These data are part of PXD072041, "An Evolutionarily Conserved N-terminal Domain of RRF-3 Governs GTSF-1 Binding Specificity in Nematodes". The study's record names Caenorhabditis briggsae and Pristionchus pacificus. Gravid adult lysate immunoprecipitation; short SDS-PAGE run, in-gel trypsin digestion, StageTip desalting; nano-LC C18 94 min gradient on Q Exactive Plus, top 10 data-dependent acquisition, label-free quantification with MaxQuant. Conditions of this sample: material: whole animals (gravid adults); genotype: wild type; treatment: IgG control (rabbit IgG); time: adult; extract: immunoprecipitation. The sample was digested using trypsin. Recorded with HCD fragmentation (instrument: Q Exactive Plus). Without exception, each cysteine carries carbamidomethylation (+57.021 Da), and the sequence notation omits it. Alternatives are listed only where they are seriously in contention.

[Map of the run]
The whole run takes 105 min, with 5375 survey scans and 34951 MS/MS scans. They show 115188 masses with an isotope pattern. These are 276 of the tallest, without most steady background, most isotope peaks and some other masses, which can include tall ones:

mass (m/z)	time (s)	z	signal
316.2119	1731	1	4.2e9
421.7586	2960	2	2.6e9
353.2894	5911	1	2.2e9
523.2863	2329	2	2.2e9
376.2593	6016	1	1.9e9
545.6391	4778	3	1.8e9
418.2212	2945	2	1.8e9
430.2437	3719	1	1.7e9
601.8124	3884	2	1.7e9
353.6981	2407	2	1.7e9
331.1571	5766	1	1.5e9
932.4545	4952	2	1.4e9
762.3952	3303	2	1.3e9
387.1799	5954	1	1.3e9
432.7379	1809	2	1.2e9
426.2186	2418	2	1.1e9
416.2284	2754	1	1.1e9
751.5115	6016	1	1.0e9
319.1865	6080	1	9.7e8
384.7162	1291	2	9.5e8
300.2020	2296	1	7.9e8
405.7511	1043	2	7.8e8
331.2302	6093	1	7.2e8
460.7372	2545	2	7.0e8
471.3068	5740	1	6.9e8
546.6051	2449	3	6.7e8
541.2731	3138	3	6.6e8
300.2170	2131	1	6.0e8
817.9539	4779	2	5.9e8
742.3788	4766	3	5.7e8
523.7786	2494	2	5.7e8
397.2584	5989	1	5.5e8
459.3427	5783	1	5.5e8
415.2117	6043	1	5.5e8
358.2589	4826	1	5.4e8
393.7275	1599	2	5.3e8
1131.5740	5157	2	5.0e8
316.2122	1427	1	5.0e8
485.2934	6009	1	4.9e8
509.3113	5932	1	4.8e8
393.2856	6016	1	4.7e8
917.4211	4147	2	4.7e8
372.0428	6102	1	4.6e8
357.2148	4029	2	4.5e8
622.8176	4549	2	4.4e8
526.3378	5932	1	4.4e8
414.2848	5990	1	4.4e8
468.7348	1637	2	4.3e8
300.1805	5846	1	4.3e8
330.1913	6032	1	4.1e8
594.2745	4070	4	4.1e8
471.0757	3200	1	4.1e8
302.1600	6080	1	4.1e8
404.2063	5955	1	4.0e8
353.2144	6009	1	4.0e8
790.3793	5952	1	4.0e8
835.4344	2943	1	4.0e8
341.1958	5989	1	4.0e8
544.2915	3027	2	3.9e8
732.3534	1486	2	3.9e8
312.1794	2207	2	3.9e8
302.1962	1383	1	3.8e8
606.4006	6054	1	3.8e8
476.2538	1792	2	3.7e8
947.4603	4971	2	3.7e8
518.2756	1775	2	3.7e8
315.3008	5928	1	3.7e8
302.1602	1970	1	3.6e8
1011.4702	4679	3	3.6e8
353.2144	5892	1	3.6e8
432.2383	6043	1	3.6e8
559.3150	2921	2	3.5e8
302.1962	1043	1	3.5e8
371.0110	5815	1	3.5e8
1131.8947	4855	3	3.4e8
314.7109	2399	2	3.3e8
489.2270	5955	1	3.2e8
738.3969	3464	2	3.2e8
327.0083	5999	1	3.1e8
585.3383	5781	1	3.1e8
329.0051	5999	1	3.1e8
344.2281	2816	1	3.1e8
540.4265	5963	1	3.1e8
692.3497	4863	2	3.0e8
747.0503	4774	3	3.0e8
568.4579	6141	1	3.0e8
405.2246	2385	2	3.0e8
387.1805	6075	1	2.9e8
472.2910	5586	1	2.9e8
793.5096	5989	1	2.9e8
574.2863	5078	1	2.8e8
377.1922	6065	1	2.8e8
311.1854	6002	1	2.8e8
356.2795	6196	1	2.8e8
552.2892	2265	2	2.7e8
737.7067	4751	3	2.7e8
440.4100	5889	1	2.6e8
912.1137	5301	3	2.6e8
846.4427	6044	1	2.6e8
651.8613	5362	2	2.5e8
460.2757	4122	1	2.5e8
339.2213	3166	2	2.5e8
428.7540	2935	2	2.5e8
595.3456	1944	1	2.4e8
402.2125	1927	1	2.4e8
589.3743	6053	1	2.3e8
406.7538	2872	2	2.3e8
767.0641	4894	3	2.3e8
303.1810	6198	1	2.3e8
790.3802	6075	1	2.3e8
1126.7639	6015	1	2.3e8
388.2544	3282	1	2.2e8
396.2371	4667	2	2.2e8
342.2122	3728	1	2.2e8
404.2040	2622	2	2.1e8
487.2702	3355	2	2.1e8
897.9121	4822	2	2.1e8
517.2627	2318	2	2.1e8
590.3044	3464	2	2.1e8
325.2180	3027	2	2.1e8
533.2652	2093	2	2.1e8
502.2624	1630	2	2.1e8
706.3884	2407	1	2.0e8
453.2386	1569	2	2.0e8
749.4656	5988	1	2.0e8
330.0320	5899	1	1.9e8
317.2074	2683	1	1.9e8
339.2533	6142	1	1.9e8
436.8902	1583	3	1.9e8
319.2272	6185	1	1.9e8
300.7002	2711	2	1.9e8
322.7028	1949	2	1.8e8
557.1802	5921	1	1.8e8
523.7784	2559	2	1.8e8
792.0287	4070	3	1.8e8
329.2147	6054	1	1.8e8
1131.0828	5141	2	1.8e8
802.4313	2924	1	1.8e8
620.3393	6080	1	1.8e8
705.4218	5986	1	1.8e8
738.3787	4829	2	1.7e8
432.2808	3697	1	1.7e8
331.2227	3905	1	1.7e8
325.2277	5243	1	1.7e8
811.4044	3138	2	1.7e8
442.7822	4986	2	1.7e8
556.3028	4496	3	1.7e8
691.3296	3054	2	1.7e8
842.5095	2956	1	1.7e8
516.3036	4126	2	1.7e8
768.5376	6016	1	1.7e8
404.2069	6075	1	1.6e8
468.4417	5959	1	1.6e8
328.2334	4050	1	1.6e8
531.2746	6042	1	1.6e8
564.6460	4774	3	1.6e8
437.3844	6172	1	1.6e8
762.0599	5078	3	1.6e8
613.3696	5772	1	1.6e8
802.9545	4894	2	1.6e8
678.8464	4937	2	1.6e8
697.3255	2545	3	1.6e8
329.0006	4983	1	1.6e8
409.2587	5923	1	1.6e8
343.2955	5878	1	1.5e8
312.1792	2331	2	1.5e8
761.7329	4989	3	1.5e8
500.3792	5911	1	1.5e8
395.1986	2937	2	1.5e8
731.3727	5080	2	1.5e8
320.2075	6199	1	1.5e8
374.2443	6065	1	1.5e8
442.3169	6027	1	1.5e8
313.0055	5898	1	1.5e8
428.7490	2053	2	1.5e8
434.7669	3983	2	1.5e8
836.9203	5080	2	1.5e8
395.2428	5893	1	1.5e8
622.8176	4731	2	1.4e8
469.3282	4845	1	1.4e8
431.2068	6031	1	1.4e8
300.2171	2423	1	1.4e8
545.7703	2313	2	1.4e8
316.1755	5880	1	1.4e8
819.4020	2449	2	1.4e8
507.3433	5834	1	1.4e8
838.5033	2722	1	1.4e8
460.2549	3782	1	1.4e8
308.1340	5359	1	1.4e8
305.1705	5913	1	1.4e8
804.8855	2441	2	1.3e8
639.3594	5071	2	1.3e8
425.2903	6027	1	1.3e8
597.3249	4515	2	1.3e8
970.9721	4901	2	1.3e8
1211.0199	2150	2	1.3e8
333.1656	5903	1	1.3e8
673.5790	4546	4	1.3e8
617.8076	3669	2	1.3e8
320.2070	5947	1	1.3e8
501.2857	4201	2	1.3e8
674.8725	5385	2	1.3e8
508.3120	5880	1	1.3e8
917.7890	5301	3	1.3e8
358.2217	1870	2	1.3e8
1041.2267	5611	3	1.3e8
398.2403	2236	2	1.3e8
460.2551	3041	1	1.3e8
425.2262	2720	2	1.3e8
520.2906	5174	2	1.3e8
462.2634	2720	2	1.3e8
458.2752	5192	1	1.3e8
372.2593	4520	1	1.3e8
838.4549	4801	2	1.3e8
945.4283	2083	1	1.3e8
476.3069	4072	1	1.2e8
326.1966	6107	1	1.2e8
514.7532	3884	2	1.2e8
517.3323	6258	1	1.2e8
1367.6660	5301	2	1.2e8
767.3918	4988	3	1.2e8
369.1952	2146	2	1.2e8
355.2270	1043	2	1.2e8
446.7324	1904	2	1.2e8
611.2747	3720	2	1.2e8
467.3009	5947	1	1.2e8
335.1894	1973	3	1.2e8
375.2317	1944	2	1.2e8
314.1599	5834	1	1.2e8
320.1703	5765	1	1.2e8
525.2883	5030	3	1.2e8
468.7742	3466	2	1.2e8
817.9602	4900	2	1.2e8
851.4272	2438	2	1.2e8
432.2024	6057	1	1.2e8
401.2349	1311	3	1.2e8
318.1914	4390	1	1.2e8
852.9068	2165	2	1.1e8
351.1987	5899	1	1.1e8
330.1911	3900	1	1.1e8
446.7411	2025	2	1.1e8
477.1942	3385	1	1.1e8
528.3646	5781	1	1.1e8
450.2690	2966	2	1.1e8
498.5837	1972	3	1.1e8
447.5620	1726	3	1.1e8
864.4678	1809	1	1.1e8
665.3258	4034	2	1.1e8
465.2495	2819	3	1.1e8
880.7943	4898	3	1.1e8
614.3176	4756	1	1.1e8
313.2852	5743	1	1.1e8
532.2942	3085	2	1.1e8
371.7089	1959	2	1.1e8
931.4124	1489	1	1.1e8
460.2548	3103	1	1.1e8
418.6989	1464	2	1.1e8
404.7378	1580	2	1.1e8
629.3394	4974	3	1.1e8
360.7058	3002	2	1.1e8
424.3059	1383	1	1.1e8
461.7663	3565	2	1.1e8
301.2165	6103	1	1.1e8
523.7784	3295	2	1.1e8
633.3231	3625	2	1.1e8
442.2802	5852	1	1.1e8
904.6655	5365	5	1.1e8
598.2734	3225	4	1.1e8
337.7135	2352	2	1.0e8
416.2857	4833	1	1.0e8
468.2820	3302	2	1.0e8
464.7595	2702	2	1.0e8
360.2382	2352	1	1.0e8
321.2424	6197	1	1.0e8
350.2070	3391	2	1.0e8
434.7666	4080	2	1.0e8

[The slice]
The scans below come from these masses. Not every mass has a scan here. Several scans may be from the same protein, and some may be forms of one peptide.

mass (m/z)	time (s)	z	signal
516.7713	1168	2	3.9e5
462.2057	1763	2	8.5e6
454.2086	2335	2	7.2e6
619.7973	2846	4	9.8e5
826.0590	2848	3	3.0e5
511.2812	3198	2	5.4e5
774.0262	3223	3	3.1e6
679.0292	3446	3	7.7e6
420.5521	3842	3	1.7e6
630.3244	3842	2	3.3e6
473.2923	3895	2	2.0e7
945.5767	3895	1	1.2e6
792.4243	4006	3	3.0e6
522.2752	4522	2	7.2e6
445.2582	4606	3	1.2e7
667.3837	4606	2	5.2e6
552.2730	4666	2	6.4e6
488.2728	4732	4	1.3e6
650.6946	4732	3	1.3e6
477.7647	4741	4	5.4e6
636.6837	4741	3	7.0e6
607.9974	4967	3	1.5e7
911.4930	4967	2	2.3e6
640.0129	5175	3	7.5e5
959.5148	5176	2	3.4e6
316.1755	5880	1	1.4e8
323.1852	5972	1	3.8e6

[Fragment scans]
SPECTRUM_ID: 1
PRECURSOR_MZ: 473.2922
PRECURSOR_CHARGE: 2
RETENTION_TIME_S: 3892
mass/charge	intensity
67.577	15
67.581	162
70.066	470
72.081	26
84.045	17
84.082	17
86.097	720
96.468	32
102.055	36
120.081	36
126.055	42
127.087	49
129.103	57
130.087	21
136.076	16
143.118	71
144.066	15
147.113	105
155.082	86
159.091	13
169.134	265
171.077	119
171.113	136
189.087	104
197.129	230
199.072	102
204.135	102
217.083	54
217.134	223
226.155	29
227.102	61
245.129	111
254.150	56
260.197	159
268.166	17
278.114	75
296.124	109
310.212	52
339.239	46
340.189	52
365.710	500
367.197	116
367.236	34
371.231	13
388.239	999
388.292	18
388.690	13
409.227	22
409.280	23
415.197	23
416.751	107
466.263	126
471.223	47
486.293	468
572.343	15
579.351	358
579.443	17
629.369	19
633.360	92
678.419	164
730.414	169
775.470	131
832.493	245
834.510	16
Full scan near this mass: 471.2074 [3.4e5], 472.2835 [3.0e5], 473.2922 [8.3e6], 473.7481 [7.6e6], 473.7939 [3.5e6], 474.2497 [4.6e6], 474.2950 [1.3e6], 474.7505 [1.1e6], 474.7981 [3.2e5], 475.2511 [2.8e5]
Call: LGPVIVYGK
Match probability: 99%
Assignments:
70.066  imm(P)
72.081  imm(V)
84.082  imm(K-17)
86.097  imm(L/I)
127.087  internal GP-28
129.103  y1-18
130.087  y1-17
136.076  imm(Y)
143.118  a2
147.113  y1
155.082  internal GP
169.134  internal PV-28
171.113  b2
197.129  internal PV
204.135  y2
254.150  internal GPV
268.166  b3
310.212  internal PVI
339.239  a4
367.197  y3
367.236  b4
388.239  y7^2
409.280  internal PVIV
416.751  y8^2
466.263  y4
572.343  internal PVIVY
579.351  y5
629.369  internal PVIVYG
678.419  y6
775.470  y7
832.493  y8

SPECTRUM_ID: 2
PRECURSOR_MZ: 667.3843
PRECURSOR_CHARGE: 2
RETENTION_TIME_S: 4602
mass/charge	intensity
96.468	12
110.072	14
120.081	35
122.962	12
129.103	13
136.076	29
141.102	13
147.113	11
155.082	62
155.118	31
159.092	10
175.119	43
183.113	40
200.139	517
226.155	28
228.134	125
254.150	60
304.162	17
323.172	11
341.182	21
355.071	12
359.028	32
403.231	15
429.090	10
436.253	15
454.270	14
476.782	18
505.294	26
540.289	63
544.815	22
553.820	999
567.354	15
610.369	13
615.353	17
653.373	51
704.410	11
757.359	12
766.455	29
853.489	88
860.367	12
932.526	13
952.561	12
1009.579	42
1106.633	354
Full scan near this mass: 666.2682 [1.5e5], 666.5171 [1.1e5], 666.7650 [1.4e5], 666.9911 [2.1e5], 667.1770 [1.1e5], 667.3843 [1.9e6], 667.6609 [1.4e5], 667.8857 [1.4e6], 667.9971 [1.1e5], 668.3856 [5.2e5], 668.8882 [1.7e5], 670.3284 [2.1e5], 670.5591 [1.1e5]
Call: NIPGVSLLHVER
Match probability: 99%
Assignments:
110.072  imm(H)
155.082  internal PG
175.119  y1
200.139  a2
228.134  b2
254.150  internal PGV
304.162  y2
341.182  internal PGVS
403.231  y3
454.270  internal PGVSL
476.782  y8^2
505.294  y9^2
540.289  y4
544.815  y10-18^2
553.820  y10^2
567.354  internal PGVSLL
653.373  y5
766.455  y6
853.489  y7
952.561  y8
1009.579  y9
1106.633  y10

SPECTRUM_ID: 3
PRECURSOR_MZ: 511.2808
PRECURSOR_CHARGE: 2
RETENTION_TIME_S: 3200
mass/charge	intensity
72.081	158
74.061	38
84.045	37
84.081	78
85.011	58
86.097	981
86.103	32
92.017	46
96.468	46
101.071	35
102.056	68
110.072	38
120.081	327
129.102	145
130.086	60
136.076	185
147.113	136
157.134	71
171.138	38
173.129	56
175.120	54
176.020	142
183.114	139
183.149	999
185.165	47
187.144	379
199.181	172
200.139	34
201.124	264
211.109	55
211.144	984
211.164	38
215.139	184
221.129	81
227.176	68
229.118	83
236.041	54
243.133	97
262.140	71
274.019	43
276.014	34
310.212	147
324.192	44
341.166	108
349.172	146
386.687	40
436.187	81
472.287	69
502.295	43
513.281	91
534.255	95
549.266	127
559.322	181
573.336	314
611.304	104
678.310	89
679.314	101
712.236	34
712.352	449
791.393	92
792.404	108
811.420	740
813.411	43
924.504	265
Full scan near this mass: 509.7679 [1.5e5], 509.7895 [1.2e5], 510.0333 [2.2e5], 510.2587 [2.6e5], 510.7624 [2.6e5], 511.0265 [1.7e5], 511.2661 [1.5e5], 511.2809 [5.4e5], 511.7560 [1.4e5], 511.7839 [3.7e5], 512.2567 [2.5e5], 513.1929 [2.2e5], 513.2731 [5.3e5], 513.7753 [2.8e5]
Call: PLVTVYSDK
Match probability: 99%
Assignments:
72.081  imm(V)
74.061  imm(T)
84.081  imm(K-17)
86.097  imm(L/I)
129.102  y1-18
130.086  y1-17
136.076  imm(Y)
147.113  y1
173.129  internal VT-28
183.114  internal VT-18
183.149  a2
201.124  internal VT
211.144  b2
262.140  y2
310.212  b3
349.172  y3
611.304  y5
712.352  y6
811.420  y7
924.504  y8

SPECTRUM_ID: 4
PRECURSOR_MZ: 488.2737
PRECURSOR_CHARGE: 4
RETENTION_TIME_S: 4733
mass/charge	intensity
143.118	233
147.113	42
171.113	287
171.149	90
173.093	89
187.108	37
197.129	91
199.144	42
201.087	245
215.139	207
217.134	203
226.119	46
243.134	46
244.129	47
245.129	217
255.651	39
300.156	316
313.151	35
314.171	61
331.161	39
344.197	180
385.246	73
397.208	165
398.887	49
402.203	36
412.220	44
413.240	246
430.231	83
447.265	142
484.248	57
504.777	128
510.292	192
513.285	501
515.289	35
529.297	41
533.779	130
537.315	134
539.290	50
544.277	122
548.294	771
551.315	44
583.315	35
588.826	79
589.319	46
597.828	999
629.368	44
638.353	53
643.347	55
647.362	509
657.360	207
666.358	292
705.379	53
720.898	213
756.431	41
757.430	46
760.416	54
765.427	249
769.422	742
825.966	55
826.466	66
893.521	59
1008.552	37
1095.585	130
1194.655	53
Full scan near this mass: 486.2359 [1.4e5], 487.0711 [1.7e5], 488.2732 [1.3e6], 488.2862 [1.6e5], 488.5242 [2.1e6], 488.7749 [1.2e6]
Call: VAEIPFVVSDKVESFRK
Match probability: 99%
Assignments:
143.118  a2
147.113  y1
171.113  b2
171.149  internal VV-28
173.093  internal AE-28
187.108  internal VS
199.144  internal VV
201.087  internal AE
215.139  internal EI-28
217.134  y3-17^2
243.134  internal EI
244.129  internal DK
245.129  internal PF
300.156  b3
313.151  internal SDK-18
314.171  internal AEI
331.161  internal SDK
344.197  internal PFV
385.246  a4
398.887  y10^3
413.240  b4
430.231  internal VSDK
447.265  y7^2
504.777  y8^2
510.292  b5
513.285  y13^3
537.315  y4
539.290  y9-18^2
548.294  y9^2
588.826  y10-18^2
589.319  y10-17^2
597.828  y10^2
629.368  a6
638.353  y11-18^2
647.362  y11^2
657.360  b6
666.358  y5
720.898  y12^2
756.431  b7
760.416  y13-18^2
765.427  y6
769.422  y13^2
825.966  y14^2
826.466  y14^2 iso1
893.521  y7
1008.552  y8
1095.585  y9
1194.655  y10

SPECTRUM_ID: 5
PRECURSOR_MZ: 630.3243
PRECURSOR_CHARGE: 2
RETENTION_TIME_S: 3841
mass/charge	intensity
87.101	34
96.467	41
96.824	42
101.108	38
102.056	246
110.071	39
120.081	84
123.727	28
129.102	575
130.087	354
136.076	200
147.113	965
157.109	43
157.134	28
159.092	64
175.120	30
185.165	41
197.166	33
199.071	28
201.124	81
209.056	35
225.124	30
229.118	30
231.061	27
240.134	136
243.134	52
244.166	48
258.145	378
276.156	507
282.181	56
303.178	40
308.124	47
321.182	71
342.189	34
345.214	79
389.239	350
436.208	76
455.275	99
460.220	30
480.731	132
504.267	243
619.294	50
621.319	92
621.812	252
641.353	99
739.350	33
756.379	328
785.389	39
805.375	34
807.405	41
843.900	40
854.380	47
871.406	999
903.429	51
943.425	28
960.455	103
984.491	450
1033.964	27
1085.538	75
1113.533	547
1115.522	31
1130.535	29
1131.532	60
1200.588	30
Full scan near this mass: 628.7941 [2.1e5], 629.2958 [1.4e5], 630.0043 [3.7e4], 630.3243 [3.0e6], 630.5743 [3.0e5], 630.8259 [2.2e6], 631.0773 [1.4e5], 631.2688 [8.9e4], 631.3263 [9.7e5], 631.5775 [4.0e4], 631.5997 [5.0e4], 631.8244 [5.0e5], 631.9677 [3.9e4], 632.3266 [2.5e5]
Call: RANLWDDIEK
Match probability: 99%
Assignments:
101.108  imm(K)
102.056  imm(E)
129.102  y1-18
130.087  y1-17
147.113  y1
159.092  imm(W)
201.124  internal DI-28
225.124  internal IE-18
229.118  internal DI
231.061  internal DD
243.134  internal IE
258.145  y2-18
276.156  y2
321.182  b5^2
342.189  b3
389.239  y3
436.208  b7^2
455.275  b4
504.267  y4
619.294  y5
621.319  p-18^2
621.812  p-17^2
641.353  b5
739.350  b6-17
756.379  b6
805.375  y6
854.380  b7-17
871.406  b7
984.491  b8
1085.538  a9
1113.533  b9

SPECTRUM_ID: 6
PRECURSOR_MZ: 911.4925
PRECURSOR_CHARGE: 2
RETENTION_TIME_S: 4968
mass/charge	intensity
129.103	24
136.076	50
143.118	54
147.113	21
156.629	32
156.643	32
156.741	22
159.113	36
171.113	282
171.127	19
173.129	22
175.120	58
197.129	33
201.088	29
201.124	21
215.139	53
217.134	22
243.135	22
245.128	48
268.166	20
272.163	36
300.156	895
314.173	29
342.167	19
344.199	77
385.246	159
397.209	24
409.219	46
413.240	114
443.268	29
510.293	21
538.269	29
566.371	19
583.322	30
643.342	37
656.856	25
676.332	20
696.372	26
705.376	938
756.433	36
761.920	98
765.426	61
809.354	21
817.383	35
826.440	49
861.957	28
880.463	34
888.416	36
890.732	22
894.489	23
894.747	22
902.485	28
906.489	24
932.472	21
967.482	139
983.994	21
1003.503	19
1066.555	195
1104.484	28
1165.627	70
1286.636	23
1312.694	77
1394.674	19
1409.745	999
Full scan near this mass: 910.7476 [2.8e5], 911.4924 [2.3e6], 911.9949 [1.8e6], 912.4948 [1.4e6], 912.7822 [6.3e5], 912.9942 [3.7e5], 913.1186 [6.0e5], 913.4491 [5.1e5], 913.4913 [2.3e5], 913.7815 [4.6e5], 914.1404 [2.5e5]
Relative to scan 4, the neutral mass is about 128.10 Da lighter. Recurring here: scan 4's b2, b3, b4, b5 and b7. Moved by the same mass, divided by the ion's charge: scan 4's y4 to 409.219 (y3 here), y7 to 765.426 (y6 here), y9 to 967.482 (y8 here), y10 to 1066.555 (y9 here), y12^2 to 656.856 (y11^2 here).
Call: VAEIPFVVSDKVESFR
Match probability: 99%
Assignments:
143.118  a2
171.113  b2
175.120  y1
201.088  internal AE
215.139  internal EI-28
217.134  internal PF-28
243.135  internal EI
245.128  internal PF
272.163  a3
300.156  b3
314.173  internal AEI
344.199  internal PFV
385.246  a4
409.219  y3
413.240  b4
443.268  internal PFVV
510.293  b5
656.856  y11^2
696.372  y12-18^2
705.376  y12^2
756.433  b7
761.920  y13^2
765.426  y6
826.440  y14^2
861.957  y15^2
902.485  p-18^2
967.482  y8
1066.555  y9
1165.627  y10
1312.694  y11
1409.745  y12

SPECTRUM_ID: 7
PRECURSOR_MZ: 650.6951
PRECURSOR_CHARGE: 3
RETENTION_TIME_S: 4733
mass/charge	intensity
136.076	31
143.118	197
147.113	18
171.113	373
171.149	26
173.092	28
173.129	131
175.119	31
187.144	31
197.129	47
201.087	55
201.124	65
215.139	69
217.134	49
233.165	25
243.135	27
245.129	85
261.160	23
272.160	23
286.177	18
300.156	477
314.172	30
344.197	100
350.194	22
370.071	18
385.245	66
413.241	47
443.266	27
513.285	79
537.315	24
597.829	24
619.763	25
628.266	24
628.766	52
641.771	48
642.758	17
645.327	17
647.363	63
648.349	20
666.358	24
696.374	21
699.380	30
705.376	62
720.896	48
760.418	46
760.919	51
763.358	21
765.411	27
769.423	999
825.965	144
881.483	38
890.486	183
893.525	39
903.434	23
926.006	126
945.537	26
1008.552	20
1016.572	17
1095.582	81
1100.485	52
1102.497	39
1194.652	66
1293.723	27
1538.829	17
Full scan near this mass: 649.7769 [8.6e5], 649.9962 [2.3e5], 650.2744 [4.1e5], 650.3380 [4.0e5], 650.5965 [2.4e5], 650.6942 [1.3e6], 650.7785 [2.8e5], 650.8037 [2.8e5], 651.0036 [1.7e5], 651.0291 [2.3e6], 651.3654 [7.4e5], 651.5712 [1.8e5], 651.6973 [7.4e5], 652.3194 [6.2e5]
Same neutral mass as scan 4, at another charge and at about the same time. The peaks in common include that scan's y8, y9, y10, y10^2, y11^2, y12^2, y13^2 and y14^2.
Call: VAEIPFVVSDKVESFRK
Match probability: 99%
Assignments:
143.118  a2
147.113  y1
171.113  b2
173.092  internal AE-28
201.087  internal AE
215.139  internal EI-28
217.134  y3-17^2
243.135  internal EI
245.129  internal PF
272.160  a3
286.177  internal VVS
300.156  b3
314.172  internal AEI
344.197  internal PFV
385.245  a4
413.241  b4
443.266  internal PFVV
537.315  y4
597.829  y10^2
645.327  internal PFVVSD
647.363  y11^2
648.349  y5-18
666.358  y5
720.896  y12^2
760.418  y13-18^2
760.919  y13-18^2 iso1
769.423  y13^2
825.965  y14^2
881.483  y15-18^2
890.486  y15^2
893.525  y7
926.006  y16^2
1008.552  y8
1095.582  y9
1194.652  y10
1293.723  y11

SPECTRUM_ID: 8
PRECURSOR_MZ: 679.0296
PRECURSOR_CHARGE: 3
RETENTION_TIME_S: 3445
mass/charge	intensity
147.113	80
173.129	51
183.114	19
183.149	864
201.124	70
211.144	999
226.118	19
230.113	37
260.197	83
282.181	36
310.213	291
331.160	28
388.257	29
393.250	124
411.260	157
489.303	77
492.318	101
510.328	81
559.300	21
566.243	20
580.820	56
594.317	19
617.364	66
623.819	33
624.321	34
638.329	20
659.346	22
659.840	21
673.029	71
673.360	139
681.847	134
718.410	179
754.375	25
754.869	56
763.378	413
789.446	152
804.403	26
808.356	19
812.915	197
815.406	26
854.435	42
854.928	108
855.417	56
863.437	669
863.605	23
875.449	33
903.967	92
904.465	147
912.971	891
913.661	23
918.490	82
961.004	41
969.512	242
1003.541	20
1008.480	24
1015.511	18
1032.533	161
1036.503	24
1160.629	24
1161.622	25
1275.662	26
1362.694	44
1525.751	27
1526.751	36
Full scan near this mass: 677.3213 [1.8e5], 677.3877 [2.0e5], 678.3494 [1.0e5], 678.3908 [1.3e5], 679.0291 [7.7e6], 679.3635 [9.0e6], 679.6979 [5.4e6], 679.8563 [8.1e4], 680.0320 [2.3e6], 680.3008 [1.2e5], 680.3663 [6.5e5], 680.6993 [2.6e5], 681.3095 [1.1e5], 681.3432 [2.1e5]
Against scan 3, the neutral mass is about 1013.52 Da heavier. The peaks in common include scan 3's b2, b3 and y1. Shifted by that mass: that scan's y2 to 1275.662 (y11 here), y3 to 1362.694 (y12 here).
Call: PLVTVYSDKNEATQTQIK
Match probability: 99%
Assignments:
147.113  y1
173.129  internal VT-28
183.114  internal VT-18
183.149  a2
201.124  internal VT
211.144  b2
230.113  internal TQ
260.197  y2
310.213  b3
331.160  internal SDK
388.257  y3
393.250  b4-18
411.260  b4
489.303  y4
492.318  b5-18
510.328  b5
559.300  b10^2
580.820  y10^2
617.364  y5
623.819  b11^2
624.321  b11^2 iso1
638.329  y11^2
673.029  p-18^3
673.360  p-18^3 iso1
681.847  y12^2
718.410  y6
754.375  y13-18^2
754.869  y13-17^2
763.378  y13^2
789.446  y7
804.403  y14-17^2
812.915  y14^2
815.406  b15-18^2
854.435  y15-18^2
854.928  y15-17^2
863.437  y15^2
875.449  b8
903.967  y16-18^2
904.465  y16-17^2
912.971  y16^2
918.490  y8
961.004  y17-17^2
969.512  y17^2
1003.541  b9
1015.511  y9-17
1032.533  y9
1160.629  y10
1275.662  y11
1362.694  y12
1525.751  y13
1526.751  y13 iso1

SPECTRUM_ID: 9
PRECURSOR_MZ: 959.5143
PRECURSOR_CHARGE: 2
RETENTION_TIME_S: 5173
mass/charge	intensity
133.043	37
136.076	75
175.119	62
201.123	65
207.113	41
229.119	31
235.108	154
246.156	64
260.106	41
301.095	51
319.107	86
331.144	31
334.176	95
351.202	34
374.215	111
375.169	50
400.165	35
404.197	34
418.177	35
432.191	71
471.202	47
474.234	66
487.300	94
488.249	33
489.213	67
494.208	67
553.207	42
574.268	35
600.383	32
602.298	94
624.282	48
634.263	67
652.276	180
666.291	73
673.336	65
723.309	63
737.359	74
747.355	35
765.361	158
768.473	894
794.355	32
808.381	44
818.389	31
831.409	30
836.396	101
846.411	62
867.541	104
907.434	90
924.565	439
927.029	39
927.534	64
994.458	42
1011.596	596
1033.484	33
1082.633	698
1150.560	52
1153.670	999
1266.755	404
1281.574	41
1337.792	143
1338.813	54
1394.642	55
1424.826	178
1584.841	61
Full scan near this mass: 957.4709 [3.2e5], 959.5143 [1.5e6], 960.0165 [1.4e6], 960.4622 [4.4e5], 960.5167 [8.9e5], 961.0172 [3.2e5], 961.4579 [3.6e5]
Call: YAVCSAIAASGVPALLQAR
Match probability: 99%
Assignments:
133.043  imm(C(cam))
136.076  imm(Y)
175.119  y1
207.113  a2
235.108  b2
246.156  y2
260.106  internal VC
301.095  internal CSA-18
319.107  internal CSA
331.144  internal AVC
334.176  b3
374.215  y3
418.177  internal AVCS
432.191  internal CSAI
487.300  y4
494.208  b4
600.383  y5
624.282  a6
634.263  b6-18
652.276  b6
747.355  b7-18
765.361  b7
768.473  y7
818.389  b8-18
836.396  b8
867.541  y8
907.434  b9
924.565  y9
994.458  b10
1011.596  y10
1033.484  b11-18
1082.633  y11
1150.560  b12
1153.670  y12
1266.755  y13
1337.792  y14
1424.826  y15
1584.841  y16

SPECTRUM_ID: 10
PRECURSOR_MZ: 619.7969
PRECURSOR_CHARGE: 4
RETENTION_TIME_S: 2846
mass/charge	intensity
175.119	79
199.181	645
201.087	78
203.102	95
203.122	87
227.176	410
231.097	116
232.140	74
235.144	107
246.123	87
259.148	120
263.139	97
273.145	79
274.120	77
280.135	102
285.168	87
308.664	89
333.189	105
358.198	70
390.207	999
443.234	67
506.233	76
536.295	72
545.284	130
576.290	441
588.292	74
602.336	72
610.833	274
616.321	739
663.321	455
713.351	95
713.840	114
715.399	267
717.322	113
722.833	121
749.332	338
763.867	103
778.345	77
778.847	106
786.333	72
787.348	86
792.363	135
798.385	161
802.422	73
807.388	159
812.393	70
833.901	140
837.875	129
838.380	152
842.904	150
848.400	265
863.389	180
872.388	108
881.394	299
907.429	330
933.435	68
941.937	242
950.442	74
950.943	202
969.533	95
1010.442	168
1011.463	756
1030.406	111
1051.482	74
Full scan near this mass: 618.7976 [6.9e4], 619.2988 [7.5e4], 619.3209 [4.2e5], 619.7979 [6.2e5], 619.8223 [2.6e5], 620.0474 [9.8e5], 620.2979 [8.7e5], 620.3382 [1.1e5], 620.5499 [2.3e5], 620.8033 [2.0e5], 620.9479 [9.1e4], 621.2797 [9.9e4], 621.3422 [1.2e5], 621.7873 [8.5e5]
Call: RQPYAVSTEAGHQTSAESWGTGR
Match probability: 99%
Assignments:
175.119  y1
201.087  internal EA
203.102  internal TE-28
231.097  internal TE
232.140  y2
246.123  internal SW-28
273.145  b4^2
274.120  internal SW
280.135  y5-17^2
285.168  b2
308.664  b5^2
333.189  y3
358.198  b6^2
390.207  y4
443.234  b8-18^2
545.284  b4
576.290  y5
616.321  b5
663.321  y6
713.351  b13^2
722.833  y14^2
763.867  b14^2
778.345  y15-18^2
778.847  y15-17^2
787.348  y15^2
792.363  y7
798.385  b15-18^2
802.422  b7
807.388  b15^2
833.901  b16-18^2
837.875  y16^2
838.380  y16^2 iso1
842.904  b16^2
872.388  y17-18^2
881.394  y17^2
907.429  b17^2
941.937  b18-18^2
950.442  y9
950.943  b18^2
1051.482  y10

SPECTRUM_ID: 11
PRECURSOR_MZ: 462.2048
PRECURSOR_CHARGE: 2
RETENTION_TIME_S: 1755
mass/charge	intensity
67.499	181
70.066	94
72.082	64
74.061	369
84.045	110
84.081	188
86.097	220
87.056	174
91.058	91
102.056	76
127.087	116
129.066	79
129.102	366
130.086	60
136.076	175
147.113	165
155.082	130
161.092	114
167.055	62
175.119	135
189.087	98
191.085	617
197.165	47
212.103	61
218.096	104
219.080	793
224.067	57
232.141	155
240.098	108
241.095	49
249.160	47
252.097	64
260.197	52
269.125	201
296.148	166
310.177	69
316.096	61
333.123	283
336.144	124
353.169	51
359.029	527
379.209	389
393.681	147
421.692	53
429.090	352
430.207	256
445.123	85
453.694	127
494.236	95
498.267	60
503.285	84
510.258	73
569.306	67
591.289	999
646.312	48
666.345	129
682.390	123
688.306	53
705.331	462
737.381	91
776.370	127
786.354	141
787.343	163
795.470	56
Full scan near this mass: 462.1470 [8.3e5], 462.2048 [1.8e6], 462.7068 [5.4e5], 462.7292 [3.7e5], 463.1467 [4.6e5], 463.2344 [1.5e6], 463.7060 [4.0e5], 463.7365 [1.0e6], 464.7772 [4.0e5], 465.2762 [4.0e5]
Call: M[Oxidation]ANPDFGR
Match probability: 99%
Assignments:
70.066  imm(P)
87.056  imm(N)
155.082  b2-64
175.119  y1
191.085  a2
212.103  internal NP
219.080  b2
232.141  y2
269.125  b3-64
296.148  y5^2
316.096  b3-17
333.123  b3
353.169  y6^2
379.209  y3
430.207  p-64^2
453.694  p-17^2
494.236  y4
591.289  y5
688.306  y6-17
705.331  y6
776.370  y7

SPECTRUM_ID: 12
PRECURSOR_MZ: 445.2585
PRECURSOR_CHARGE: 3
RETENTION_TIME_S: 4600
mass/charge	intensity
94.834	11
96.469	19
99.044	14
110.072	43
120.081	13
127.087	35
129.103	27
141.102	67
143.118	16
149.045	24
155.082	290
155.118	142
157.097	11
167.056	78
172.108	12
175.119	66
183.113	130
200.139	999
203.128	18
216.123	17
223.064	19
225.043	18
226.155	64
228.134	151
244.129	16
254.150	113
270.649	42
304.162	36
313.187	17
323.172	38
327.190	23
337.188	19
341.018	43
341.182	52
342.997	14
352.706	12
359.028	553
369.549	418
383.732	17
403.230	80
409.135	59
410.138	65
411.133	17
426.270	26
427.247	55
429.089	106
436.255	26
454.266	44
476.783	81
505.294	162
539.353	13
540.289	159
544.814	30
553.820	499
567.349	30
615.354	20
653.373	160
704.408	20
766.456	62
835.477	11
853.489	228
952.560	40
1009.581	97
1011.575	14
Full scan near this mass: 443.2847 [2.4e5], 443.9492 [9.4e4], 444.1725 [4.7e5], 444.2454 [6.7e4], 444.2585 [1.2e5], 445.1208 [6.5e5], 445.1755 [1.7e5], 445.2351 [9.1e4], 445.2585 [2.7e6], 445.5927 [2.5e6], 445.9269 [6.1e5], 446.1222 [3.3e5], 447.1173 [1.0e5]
The same neutral mass as scan 2, in a different charge state and at about the same time. The peaks in common include that scan's y5, y6, y7, y8, y8^2, y9, y9^2 and y10^2.
Call: NIPGVSLLHVER
Match probability: 99%
Assignments:
110.072  imm(H)
127.087  internal PG-28
129.103  internal GV-28
155.082  internal PG
157.097  internal GV
175.119  y1
200.139  a2
228.134  b2
244.129  internal GVS
254.150  internal PGV
270.649  y4^2
304.162  y2
327.190  y5^2
341.182  internal PGVS
369.549  y10^3
383.732  y6^2
403.230  y3
427.247  y7^2
454.266  internal PGVSL
476.783  y8^2
505.294  y9^2
540.289  y4
544.814  y10-18^2
553.820  y10^2
567.349  internal PGVSLL
653.373  y5
766.456  y6
835.477  y7-18
853.489  y7
952.560  y8
1009.581  y9

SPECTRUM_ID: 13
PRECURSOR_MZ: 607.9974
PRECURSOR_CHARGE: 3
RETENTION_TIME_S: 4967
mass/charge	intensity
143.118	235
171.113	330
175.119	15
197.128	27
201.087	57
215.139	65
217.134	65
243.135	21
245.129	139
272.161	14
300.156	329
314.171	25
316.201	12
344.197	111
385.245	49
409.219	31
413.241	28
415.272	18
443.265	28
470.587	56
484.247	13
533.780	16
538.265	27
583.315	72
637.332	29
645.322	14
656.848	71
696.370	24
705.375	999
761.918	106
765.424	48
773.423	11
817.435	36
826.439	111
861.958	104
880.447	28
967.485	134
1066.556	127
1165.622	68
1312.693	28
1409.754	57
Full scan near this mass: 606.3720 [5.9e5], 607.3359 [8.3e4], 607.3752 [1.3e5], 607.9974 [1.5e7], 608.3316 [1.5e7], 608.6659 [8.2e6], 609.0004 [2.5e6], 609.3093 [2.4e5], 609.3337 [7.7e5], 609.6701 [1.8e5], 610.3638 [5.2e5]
The same neutral mass as scan 6, in a different charge state and at about the same time. Shared peaks include that scan's y10, y11, y11^2, y12, y12^2, y13^2, y14^2 and y15^2.
Call: VAEIPFVVSDKVESFR
Match probability: 99%
Assignments:
143.118  a2
171.113  b2
175.119  y1
201.087  internal AE
215.139  internal EI-28
217.134  internal PF-28
243.135  internal EI
245.129  internal PF
272.161  a3
300.156  b3
314.171  internal AEI
344.197  internal PFV
385.245  a4
409.219  y3
413.241  b4
443.265  internal PFVV
484.247  y8^2
533.780  y9^2
538.265  y4
583.315  y10^2
637.332  y5
645.322  internal PFVVSD
656.848  y11^2
696.370  y12-18^2
705.375  y12^2
761.918  y13^2
765.424  y6
817.435  y14-18^2
826.439  y14^2
861.958  y15^2
880.447  y7
967.485  y8
1066.556  y9
1165.622  y10
1312.693  y11
1409.754  y12

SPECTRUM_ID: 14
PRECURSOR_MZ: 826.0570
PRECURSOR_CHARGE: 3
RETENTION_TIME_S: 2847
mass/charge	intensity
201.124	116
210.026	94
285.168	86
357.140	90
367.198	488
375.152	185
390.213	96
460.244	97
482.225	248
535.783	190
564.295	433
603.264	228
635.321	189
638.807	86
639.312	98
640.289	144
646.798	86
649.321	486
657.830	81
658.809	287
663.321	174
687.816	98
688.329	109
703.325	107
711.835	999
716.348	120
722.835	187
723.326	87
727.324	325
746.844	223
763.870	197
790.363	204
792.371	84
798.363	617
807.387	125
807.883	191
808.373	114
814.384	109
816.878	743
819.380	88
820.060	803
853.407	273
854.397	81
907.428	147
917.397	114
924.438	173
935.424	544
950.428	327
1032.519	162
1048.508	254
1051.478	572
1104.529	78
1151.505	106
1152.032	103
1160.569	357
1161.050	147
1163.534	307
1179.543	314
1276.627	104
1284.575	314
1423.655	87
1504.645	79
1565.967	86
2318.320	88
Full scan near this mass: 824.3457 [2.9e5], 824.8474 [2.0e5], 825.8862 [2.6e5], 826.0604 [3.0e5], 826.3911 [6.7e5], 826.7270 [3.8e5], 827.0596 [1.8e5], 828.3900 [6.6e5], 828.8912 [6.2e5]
Same neutral mass as scan 10, in a different charge state and at about the same time. Recurring here: that scan's b15^2, b17^2, y4, y6, y7, y9, y10 and y14^2.
Call: RQPYAVSTEAGHQTSAESWGTGR
Match probability: 99%
Assignments:
285.168  b2
375.152  internal SAES
390.213  y4
649.321  b12^2
658.809  y12^2
663.321  y6
722.835  y14^2
763.870  b14^2
792.371  y7
807.387  b15^2
807.883  b15^2 iso1
820.060  p-18^3
907.428  b17^2
950.428  y9
1032.519  b9
1051.478  y10
1152.032  y22-17^2
1160.569  b11
1179.543  y11

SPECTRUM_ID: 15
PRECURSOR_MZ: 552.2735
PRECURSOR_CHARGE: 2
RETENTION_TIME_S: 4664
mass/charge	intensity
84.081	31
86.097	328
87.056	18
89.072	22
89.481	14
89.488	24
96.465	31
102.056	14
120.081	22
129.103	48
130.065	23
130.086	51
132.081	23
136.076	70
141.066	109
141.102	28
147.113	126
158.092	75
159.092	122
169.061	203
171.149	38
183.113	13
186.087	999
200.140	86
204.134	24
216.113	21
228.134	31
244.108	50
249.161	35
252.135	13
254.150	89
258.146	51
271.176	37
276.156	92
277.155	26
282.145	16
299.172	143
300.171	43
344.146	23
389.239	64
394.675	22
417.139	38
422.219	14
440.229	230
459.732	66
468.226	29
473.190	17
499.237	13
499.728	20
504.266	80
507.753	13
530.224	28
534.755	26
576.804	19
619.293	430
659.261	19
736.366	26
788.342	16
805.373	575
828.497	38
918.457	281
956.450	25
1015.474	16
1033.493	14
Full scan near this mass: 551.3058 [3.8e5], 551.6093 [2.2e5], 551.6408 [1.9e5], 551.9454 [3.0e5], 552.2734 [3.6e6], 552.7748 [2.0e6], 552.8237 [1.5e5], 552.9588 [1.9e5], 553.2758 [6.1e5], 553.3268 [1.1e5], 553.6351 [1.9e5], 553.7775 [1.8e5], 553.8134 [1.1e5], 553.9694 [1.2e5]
Relative to scan 5, this peptide measures about 156.10 Da lighter. The peaks in common include scan 5's y1, y2, y3, y4, y5 and y6. Shifted by that mass: scan 5's b3 to 186.087 (b2 here), b4 to 299.172 (b3 here).
Call: ANLWDDIEK
Match probability: 99%
Assignments:
84.081  imm(K-17)
86.097  imm(L/I)
87.056  imm(N)
102.056  imm(E)
129.103  y1-18
130.086  y1-17
147.113  y1
158.092  a2
159.092  imm(W)
169.061  b2-17
186.087  b2
200.140  internal NL-28
228.134  internal NL
258.146  y2-18
271.176  a3
276.156  y2
282.145  b3-17
299.172  b3
300.171  internal LW
344.146  internal DDI
389.239  y3
394.675  y6-17^2
417.139  internal WDD
459.732  y7^2
468.226  b4-17
473.190  internal DDIE
504.266  y4
507.753  y8-18^2
530.224  internal LWDD
619.293  y5
788.342  y6-17
805.373  y6
918.457  y7
1015.474  y8-17

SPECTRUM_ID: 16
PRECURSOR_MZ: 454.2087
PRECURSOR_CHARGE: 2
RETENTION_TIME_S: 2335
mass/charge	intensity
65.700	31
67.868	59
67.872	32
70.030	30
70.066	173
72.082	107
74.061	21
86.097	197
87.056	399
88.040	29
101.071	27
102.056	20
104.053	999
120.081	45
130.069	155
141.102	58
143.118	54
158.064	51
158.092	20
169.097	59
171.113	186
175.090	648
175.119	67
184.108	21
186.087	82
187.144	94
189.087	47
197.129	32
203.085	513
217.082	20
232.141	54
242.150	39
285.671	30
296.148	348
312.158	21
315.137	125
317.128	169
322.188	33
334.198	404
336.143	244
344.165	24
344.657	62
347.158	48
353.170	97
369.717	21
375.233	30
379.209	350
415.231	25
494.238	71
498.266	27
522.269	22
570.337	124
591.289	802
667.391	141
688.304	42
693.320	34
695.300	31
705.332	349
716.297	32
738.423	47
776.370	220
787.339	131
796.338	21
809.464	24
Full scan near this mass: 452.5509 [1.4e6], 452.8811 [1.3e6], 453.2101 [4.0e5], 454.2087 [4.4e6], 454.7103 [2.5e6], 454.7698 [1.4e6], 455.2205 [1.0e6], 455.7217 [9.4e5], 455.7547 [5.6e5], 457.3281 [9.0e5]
Relative to scan 11, this peptide measures about 15.99 Da lighter. The peaks in common include that scan's y2, y3, y4, y5, y5^2, y6, y6^2 and y7. Moved by the same mass: that scan's b2 to 203.085, b3 to 317.128.
Call: MANPDFGR
Match probability: 99%
Assignments:
70.066  imm(P)
87.056  imm(N)
88.040  imm(D)
104.053  imm(M)
120.081  imm(F)
158.092  y1-17
175.090  a2
175.119  y1
186.087  internal AN
203.085  b2
232.141  y2
296.148  y5^2
317.128  b3
344.165  y6-18^2
344.657  y6-17^2
353.170  y6^2
379.209  y3
494.238  y4
591.289  y5
688.304  y6-17
705.332  y6
776.370  y7
Further peaks fit a co-eluting peptide: VAAPPANLR/2 at m/z 454.77, with b2 171.113, b3 242.150, y5 570.337, y6 667.391, y7 738.423, y8 809.464

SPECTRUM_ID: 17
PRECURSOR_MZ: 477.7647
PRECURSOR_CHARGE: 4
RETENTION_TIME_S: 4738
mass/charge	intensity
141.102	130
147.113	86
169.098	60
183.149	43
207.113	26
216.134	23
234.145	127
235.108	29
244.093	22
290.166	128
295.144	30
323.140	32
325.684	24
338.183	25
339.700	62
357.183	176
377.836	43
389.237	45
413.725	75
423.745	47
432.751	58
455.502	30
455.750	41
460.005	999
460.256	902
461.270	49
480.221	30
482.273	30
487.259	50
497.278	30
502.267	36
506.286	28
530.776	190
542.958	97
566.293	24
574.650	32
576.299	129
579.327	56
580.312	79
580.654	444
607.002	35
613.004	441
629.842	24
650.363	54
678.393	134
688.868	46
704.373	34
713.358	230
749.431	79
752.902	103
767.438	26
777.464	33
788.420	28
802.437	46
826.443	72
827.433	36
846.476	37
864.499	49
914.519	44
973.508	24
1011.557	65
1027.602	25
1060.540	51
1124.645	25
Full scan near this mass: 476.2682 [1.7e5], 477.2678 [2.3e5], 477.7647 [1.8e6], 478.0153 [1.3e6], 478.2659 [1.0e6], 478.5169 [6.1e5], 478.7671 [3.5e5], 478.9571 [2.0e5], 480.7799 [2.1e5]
Call: APIRPDVVSFIHDQVSK
Match probability: 99%
Assignments:
141.102  a2
147.113  y1
169.098  b2
207.113  internal SF-28
216.134  y2-18
234.145  y2
235.108  internal SF
244.093  internal DQ
325.684  b6^2
357.183  y6^2
413.725  y7^2
460.005  y16^4
460.256  y16^4 iso1
461.270  y4
480.221  internal HDQV
482.273  internal IRPD
487.259  y8^2
530.776  y9^2
542.958  y14^3
576.299  y5
579.327  internal PIRPD
580.312  y10^2
580.654  y15^3
613.004  y16^3
629.842  y11^2
650.363  b6
678.393  internal PIRPDV
713.358  y6
749.431  b7
788.420  b14^2
826.443  y7
973.508  y8
1060.540  y9

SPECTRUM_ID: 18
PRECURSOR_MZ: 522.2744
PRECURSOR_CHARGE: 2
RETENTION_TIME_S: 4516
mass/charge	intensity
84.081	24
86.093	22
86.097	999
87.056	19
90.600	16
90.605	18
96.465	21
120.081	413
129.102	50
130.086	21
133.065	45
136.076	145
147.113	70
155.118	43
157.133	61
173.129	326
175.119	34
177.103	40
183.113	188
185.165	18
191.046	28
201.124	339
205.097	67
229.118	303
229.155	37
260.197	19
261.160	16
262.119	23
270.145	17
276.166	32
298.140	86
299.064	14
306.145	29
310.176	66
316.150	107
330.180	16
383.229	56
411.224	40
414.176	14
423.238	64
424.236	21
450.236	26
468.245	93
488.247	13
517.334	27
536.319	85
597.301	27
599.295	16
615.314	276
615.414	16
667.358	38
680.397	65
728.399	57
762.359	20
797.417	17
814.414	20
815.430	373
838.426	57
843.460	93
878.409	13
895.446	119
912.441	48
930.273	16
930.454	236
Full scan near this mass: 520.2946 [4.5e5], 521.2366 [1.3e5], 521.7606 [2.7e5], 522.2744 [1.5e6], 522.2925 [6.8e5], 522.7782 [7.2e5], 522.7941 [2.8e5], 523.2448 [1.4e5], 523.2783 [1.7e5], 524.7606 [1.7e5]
Call: LDSIFGTYK
Match probability: 99%
Assignments:
84.081  imm(K-17)
86.097  imm(L/I)
120.081  imm(F)
129.102  y1-18
130.086  y1-17
136.076  imm(Y)
147.113  y1
177.103  internal FG-28
201.124  a2
205.097  internal FG
229.118  b2
261.160  internal IF
298.140  b3-18
306.145  internal FGT
310.176  y2
316.150  b3
411.224  y3
450.236  y4-18
468.245  y4
597.301  y5-18
615.314  y5
728.399  y6
797.417  y7-18
815.430  y7
912.441  y8-18
930.454  y8

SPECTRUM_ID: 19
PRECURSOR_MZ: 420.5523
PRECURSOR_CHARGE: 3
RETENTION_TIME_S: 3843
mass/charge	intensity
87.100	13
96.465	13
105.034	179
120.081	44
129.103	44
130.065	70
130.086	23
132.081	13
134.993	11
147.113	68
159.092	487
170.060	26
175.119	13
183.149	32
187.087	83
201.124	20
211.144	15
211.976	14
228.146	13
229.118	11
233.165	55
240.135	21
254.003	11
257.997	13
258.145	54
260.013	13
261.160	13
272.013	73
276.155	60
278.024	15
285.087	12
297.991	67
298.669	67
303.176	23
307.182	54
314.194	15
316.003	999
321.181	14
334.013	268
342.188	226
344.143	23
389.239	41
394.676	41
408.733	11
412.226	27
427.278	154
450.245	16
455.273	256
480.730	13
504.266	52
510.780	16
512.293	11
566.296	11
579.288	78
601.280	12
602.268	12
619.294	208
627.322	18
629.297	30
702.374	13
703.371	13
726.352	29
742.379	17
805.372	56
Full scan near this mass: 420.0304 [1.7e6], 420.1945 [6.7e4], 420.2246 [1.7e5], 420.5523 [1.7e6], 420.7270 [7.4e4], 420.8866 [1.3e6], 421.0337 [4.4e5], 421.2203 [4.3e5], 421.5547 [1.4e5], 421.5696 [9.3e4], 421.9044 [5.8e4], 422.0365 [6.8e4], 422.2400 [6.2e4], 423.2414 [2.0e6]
The same neutral mass as scan 5, in a different charge state and at about the same time. Shared peaks include scan 5's b4, b5^2, y1, y2, y3, y4, y5 and y6.
Call: RANLWDDIEK
Match probability: 99%
Assignments:
129.103  y1-18
130.086  y1-17
147.113  y1
159.092  imm(W)
228.146  b2
258.145  y2-18
276.155  y2
314.194  a3
321.181  b5^2
342.188  b3
344.143  internal DDI
389.239  y3
394.676  y6-17^2
427.278  a4
455.273  b4
504.266  y4
601.280  y5-18
602.268  y5-17
619.294  y5
805.372  y6

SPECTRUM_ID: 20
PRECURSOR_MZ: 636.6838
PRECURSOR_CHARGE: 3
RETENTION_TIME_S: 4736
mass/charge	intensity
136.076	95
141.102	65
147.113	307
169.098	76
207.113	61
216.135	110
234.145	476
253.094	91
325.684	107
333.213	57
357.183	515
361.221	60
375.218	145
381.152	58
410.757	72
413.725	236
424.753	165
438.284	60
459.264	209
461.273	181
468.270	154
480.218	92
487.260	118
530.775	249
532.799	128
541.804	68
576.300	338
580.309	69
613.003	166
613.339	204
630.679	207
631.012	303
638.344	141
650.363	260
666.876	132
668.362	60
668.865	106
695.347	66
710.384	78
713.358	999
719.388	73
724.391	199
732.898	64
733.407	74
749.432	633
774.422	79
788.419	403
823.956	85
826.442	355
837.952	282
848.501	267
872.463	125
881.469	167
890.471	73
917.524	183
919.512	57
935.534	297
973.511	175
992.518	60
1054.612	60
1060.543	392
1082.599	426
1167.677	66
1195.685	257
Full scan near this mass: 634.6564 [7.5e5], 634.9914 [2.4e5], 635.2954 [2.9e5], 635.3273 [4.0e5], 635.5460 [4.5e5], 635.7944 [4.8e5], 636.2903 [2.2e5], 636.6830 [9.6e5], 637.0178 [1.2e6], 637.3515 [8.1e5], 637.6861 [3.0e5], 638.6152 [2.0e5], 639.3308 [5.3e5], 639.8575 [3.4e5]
Same neutral mass as scan 17, at another charge and at about the same time. Recurring here: that scan's y7, y7^2, y8, y8^2, y9, y9^2, y10^2 and y16^3.
Call: APIRPDVVSFIHDQVSK
Match probability: 99%
Assignments:
141.102  a2
147.113  y1
169.098  b2
216.135  y2-18
234.145  y2
253.094  internal HD
325.684  b6^2
333.213  y3
357.183  y6^2
375.218  b7^2
381.152  internal HDQ
413.725  y7^2
424.753  b8^2
438.284  b4
459.264  b9-18^2
461.273  y4
468.270  b9^2
480.218  internal HDQV
487.260  y8^2
530.775  y9^2
532.799  b10-18^2
541.804  b10^2
576.300  y5
580.309  y10^2
613.003  y16^3
613.339  y16^3 iso1
630.679  p-18^3
631.012  p-17^3
650.363  b6
666.876  b12^2
695.347  y6-18
713.358  y6
724.391  b13^2
749.432  b7
788.419  b14^2
826.442  y7
837.952  b15^2
848.501  b8
872.463  b16-18^2
881.469  b16^2
917.524  b9-18
935.534  b9
973.511  y8
1054.612  a10
1060.543  y9
1082.599  b10
1195.685  b11

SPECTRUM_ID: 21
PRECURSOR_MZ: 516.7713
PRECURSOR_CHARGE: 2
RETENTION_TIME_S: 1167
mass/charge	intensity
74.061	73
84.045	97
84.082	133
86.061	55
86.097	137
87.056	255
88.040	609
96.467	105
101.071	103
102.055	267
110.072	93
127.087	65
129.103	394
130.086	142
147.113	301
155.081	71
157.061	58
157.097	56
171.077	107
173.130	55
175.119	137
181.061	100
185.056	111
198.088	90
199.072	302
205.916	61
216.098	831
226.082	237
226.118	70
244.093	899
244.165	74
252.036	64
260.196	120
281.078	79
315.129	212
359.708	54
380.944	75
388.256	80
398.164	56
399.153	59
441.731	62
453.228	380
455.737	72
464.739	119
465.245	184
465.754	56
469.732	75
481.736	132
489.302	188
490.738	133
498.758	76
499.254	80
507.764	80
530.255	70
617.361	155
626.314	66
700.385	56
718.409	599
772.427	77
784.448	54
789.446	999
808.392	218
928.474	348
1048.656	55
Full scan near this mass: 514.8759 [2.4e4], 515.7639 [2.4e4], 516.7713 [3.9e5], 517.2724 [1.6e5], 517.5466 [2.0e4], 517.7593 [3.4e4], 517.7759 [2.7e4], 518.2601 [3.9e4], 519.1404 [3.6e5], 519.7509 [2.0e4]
Compared with scan 8, the neutral mass is about 1002.54 Da lighter. The peaks in common include that scan's y1, y2, y3, y4, y5, y6 and y7.
Call: NEATQTQIK
Match probability: 99%
Assignments:
74.061  imm(T)
84.045  imm(E-18)
84.082  imm(K-17)
86.097  imm(L/I)
87.056  a1
101.071  imm(Q)
102.055  imm(E)
129.103  y1-18
130.086  y1-17
147.113  y1
216.098  a2
226.082  b2-18
244.093  b2
260.196  y2
315.129  b3
359.708  y6^2
388.256  y3
398.164  b4-18
399.153  b4-17
489.302  y4
507.764  p-18^2
617.361  y5
718.409  y6
789.446  y7

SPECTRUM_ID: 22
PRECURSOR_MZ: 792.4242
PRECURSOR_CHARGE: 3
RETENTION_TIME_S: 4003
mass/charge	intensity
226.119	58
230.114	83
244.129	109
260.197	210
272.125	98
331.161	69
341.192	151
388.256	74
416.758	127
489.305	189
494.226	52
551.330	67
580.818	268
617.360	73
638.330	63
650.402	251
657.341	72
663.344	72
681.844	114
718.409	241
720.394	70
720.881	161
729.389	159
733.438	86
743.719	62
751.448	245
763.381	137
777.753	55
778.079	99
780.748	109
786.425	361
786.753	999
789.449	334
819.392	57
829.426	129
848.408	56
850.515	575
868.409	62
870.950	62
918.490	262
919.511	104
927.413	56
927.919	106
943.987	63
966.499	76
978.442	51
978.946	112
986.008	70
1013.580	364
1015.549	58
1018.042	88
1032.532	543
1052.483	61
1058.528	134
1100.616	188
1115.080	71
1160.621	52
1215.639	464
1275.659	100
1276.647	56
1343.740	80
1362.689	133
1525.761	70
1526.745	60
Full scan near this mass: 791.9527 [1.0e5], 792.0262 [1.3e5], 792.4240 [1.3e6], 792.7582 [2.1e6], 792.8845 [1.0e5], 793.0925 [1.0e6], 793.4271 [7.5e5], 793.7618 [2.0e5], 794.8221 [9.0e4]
Relative to scan 8, this peptide measures about 340.18 Da heavier. The peaks in common include that scan's y10, y10^2, y11, y11^2, y12, y12^2, y13 and y13^2. Moved by the same mass: that scan's b2 to 551.330 (b5 here), b3 to 650.402 (b6 here), b4 to 751.448 (b7 here), b5 to 850.515 (b8 here), b8 to 1215.639 (b11 here).
Call: [Acetyl]-AARPLVTVYSDKNEATQTQIK
Match probability: 99%
Assignments:
230.114  internal TQ
244.129  internal DK
260.197  y2
331.161  internal SDK
341.192  b3
388.256  y3
416.758  b8-18^2
489.305  y4
494.226  internal YSDK
551.330  b5
580.818  y10^2
617.360  y5
638.330  y11^2
650.402  b6
681.844  y12^2
718.409  y6
720.394  b13-18^2
720.881  b13-17^2
729.389  b13^2
733.438  b7-18
751.448  b7
763.381  y13^2
786.425  p-18^3
786.753  p-17^3
789.449  y7
829.426  b15^2
850.515  b8
870.950  b16-18^2
918.490  y8
943.987  b17^2
986.008  b18-17^2
1013.580  b9
1018.042  y18^2
1032.532  y9
1058.528  b19^2
1100.616  b10
1115.080  b20^2
1160.621  y10
1215.639  b11
1275.659  y11
1343.740  b12
1362.689  y12
1525.761  y13

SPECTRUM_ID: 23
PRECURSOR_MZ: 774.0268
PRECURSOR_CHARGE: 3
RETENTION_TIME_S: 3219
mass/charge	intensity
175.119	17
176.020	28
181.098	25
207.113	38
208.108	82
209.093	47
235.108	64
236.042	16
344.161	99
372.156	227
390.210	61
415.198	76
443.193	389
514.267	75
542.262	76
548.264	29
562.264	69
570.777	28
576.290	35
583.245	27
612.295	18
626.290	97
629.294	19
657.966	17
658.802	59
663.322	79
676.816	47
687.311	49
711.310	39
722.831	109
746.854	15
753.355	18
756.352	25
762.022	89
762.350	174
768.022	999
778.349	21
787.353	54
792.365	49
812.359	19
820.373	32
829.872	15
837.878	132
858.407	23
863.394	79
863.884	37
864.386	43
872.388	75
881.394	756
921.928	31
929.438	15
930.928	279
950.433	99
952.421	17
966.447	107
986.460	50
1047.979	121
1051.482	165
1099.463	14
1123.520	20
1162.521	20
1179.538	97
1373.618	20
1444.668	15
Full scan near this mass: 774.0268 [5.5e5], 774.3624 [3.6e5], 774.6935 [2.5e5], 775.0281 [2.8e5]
Against scan 14, the neutral mass is about 156.09 Da lighter. Shared peaks include scan 14's y4, y6, y7, y9, y10, y11, y12^2 and y14^2.
Call: QPYAVSTEAGHQTSAESWGTGR
Match probability: 99%
Assignments:
175.119  y1
207.113  internal YA-28
208.108  b2-18
209.093  b2-17
235.108  internal YA
372.156  b3-17
390.210  y4
443.193  b4-17
542.262  b5-17
562.264  b11-18^2
576.290  y5
626.290  b12-18^2
629.294  b6-17
658.802  y12^2
663.322  y6
676.816  b13-18^2
687.311  y13^2
722.831  y14^2
768.022  p-18^3
778.349  y15-18^2
787.353  y15^2
792.365  y7
820.373  b16-18^2
837.878  y16^2
858.407  b8-18
863.394  y8
863.884  b17-18^2
864.386  b17-17^2
872.388  y17-18^2
881.394  y17^2
921.928  y18-18^2
929.438  b9-18
930.928  y18^2
950.433  y9
966.447  y19^2
986.460  b10-18
1047.979  y20^2
1051.482  y10
1123.520  b11-18
1162.521  y11-17
1179.538  y11
1373.618  y13
1444.668  y14

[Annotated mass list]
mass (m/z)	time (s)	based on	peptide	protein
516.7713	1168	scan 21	NEATQTQIK	Large ribosomal subunit protein uL4 C-terminal domain-containing protein (A0A8R1V4J0)
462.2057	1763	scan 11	M[Oxidation]ANPDFGR	Large ribosomal subunit protein uL4 C-terminal domain-containing protein (A0A8R1V4J0)
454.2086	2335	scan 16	MANPDFGR	Large ribosomal subunit protein uL4 C-terminal domain-containing protein (A0A8R1V4J0)
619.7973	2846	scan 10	RQPYAVSTEAGHQTSAESWGTGR	Large ribosomal subunit protein uL4 C-terminal domain-containing protein (A0A8R1V4J0)
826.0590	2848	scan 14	RQPYAVSTEAGHQTSAESWGTGR	Large ribosomal subunit protein uL4 C-terminal domain-containing protein (A0A8R1V4J0)
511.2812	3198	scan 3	PLVTVYSDK	Large ribosomal subunit protein uL4 C-terminal domain-containing protein (A0A8R1V4J0)
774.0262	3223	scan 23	QPYAVSTEAGHQTSAESWGTGR	Large ribosomal subunit protein uL4 C-terminal domain-containing protein (A0A8R1V4J0)
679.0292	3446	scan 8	PLVTVYSDKNEATQTQIK	Large ribosomal subunit protein uL4 C-terminal domain-containing protein (A0A8R1V4J0)
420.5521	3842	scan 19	RANLWDDIEK	Large ribosomal subunit protein uL4 C-terminal domain-containing protein (A0A8R1V4J0)
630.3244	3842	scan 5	RANLWDDIEK	Large ribosomal subunit protein uL4 C-terminal domain-containing protein (A0A8R1V4J0)
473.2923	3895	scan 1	LGPVIVYGK	Large ribosomal subunit protein uL4 C-terminal domain-containing protein (A0A8R1V4J0)
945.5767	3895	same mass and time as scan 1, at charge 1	LGPVIVYGK	Large ribosomal subunit protein uL4 C-terminal domain-containing protein (A0A8R1V4J0)
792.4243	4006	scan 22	[Acetyl]-AARPLVTVYSDKNEATQTQIK	Large ribosomal subunit protein uL4 C-terminal domain-containing protein (A0A8R1V4J0)
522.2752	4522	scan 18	LDSIFGTYK	Large ribosomal subunit protein uL4 C-terminal domain-containing protein (A0A8R1V4J0)
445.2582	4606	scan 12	NIPGVSLLHVER	Large ribosomal subunit protein uL4 C-terminal domain-containing protein (A0A8R1V4J0)
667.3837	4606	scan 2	NIPGVSLLHVER	Large ribosomal subunit protein uL4 C-terminal domain-containing protein (A0A8R1V4J0)
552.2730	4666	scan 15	ANLWDDIEK	Large ribosomal subunit protein uL4 C-terminal domain-containing protein (A0A8R1V4J0)
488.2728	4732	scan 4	VAEIPFVVSDKVESFRK	Large ribosomal subunit protein uL4 C-terminal domain-containing protein (A0A8R1V4J0)
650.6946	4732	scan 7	VAEIPFVVSDKVESFRK	Large ribosomal subunit protein uL4 C-terminal domain-containing protein (A0A8R1V4J0)
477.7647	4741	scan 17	APIRPDVVSFIHDQVSK	Large ribosomal subunit protein uL4 C-terminal domain-containing protein (A0A8R1V4J0)
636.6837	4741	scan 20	APIRPDVVSFIHDQVSK	Large ribosomal subunit protein uL4 C-terminal domain-containing protein (A0A8R1V4J0)
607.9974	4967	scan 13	VAEIPFVVSDKVESFR	Large ribosomal subunit protein uL4 C-terminal domain-containing protein (A0A8R1V4J0)
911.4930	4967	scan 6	VAEIPFVVSDKVESFR	Large ribosomal subunit protein uL4 C-terminal domain-containing protein (A0A8R1V4J0)
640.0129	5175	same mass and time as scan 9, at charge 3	YAVCSAIAASGVPALLQAR	Large ribosomal subunit protein uL4 C-terminal domain-containing protein (A0A8R1V4J0)
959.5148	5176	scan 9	YAVCSAIAASGVPALLQAR	Large ribosomal subunit protein uL4 C-terminal domain-containing protein (A0A8R1V4J0)
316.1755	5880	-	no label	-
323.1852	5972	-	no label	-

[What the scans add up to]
- Scans 1, 2, 3, 4, 5, 6, 7, 8, 9, 10, 11, 12, 13, 14, 15, 16, 17, 18, 19, 20, 21, 22 and 23: 16 peptides of Large ribosomal subunit protein uL4 C-terminal domain-containing protein (WBGene00284752, A0A8R1V4J0, Pristionchus pacificus). These scans cover residues 2-22, 29-45, 48-70, 121-139, 146-162, 172-181, 204-212, 222-233, 259-267 and 283-290 of its 379 residues.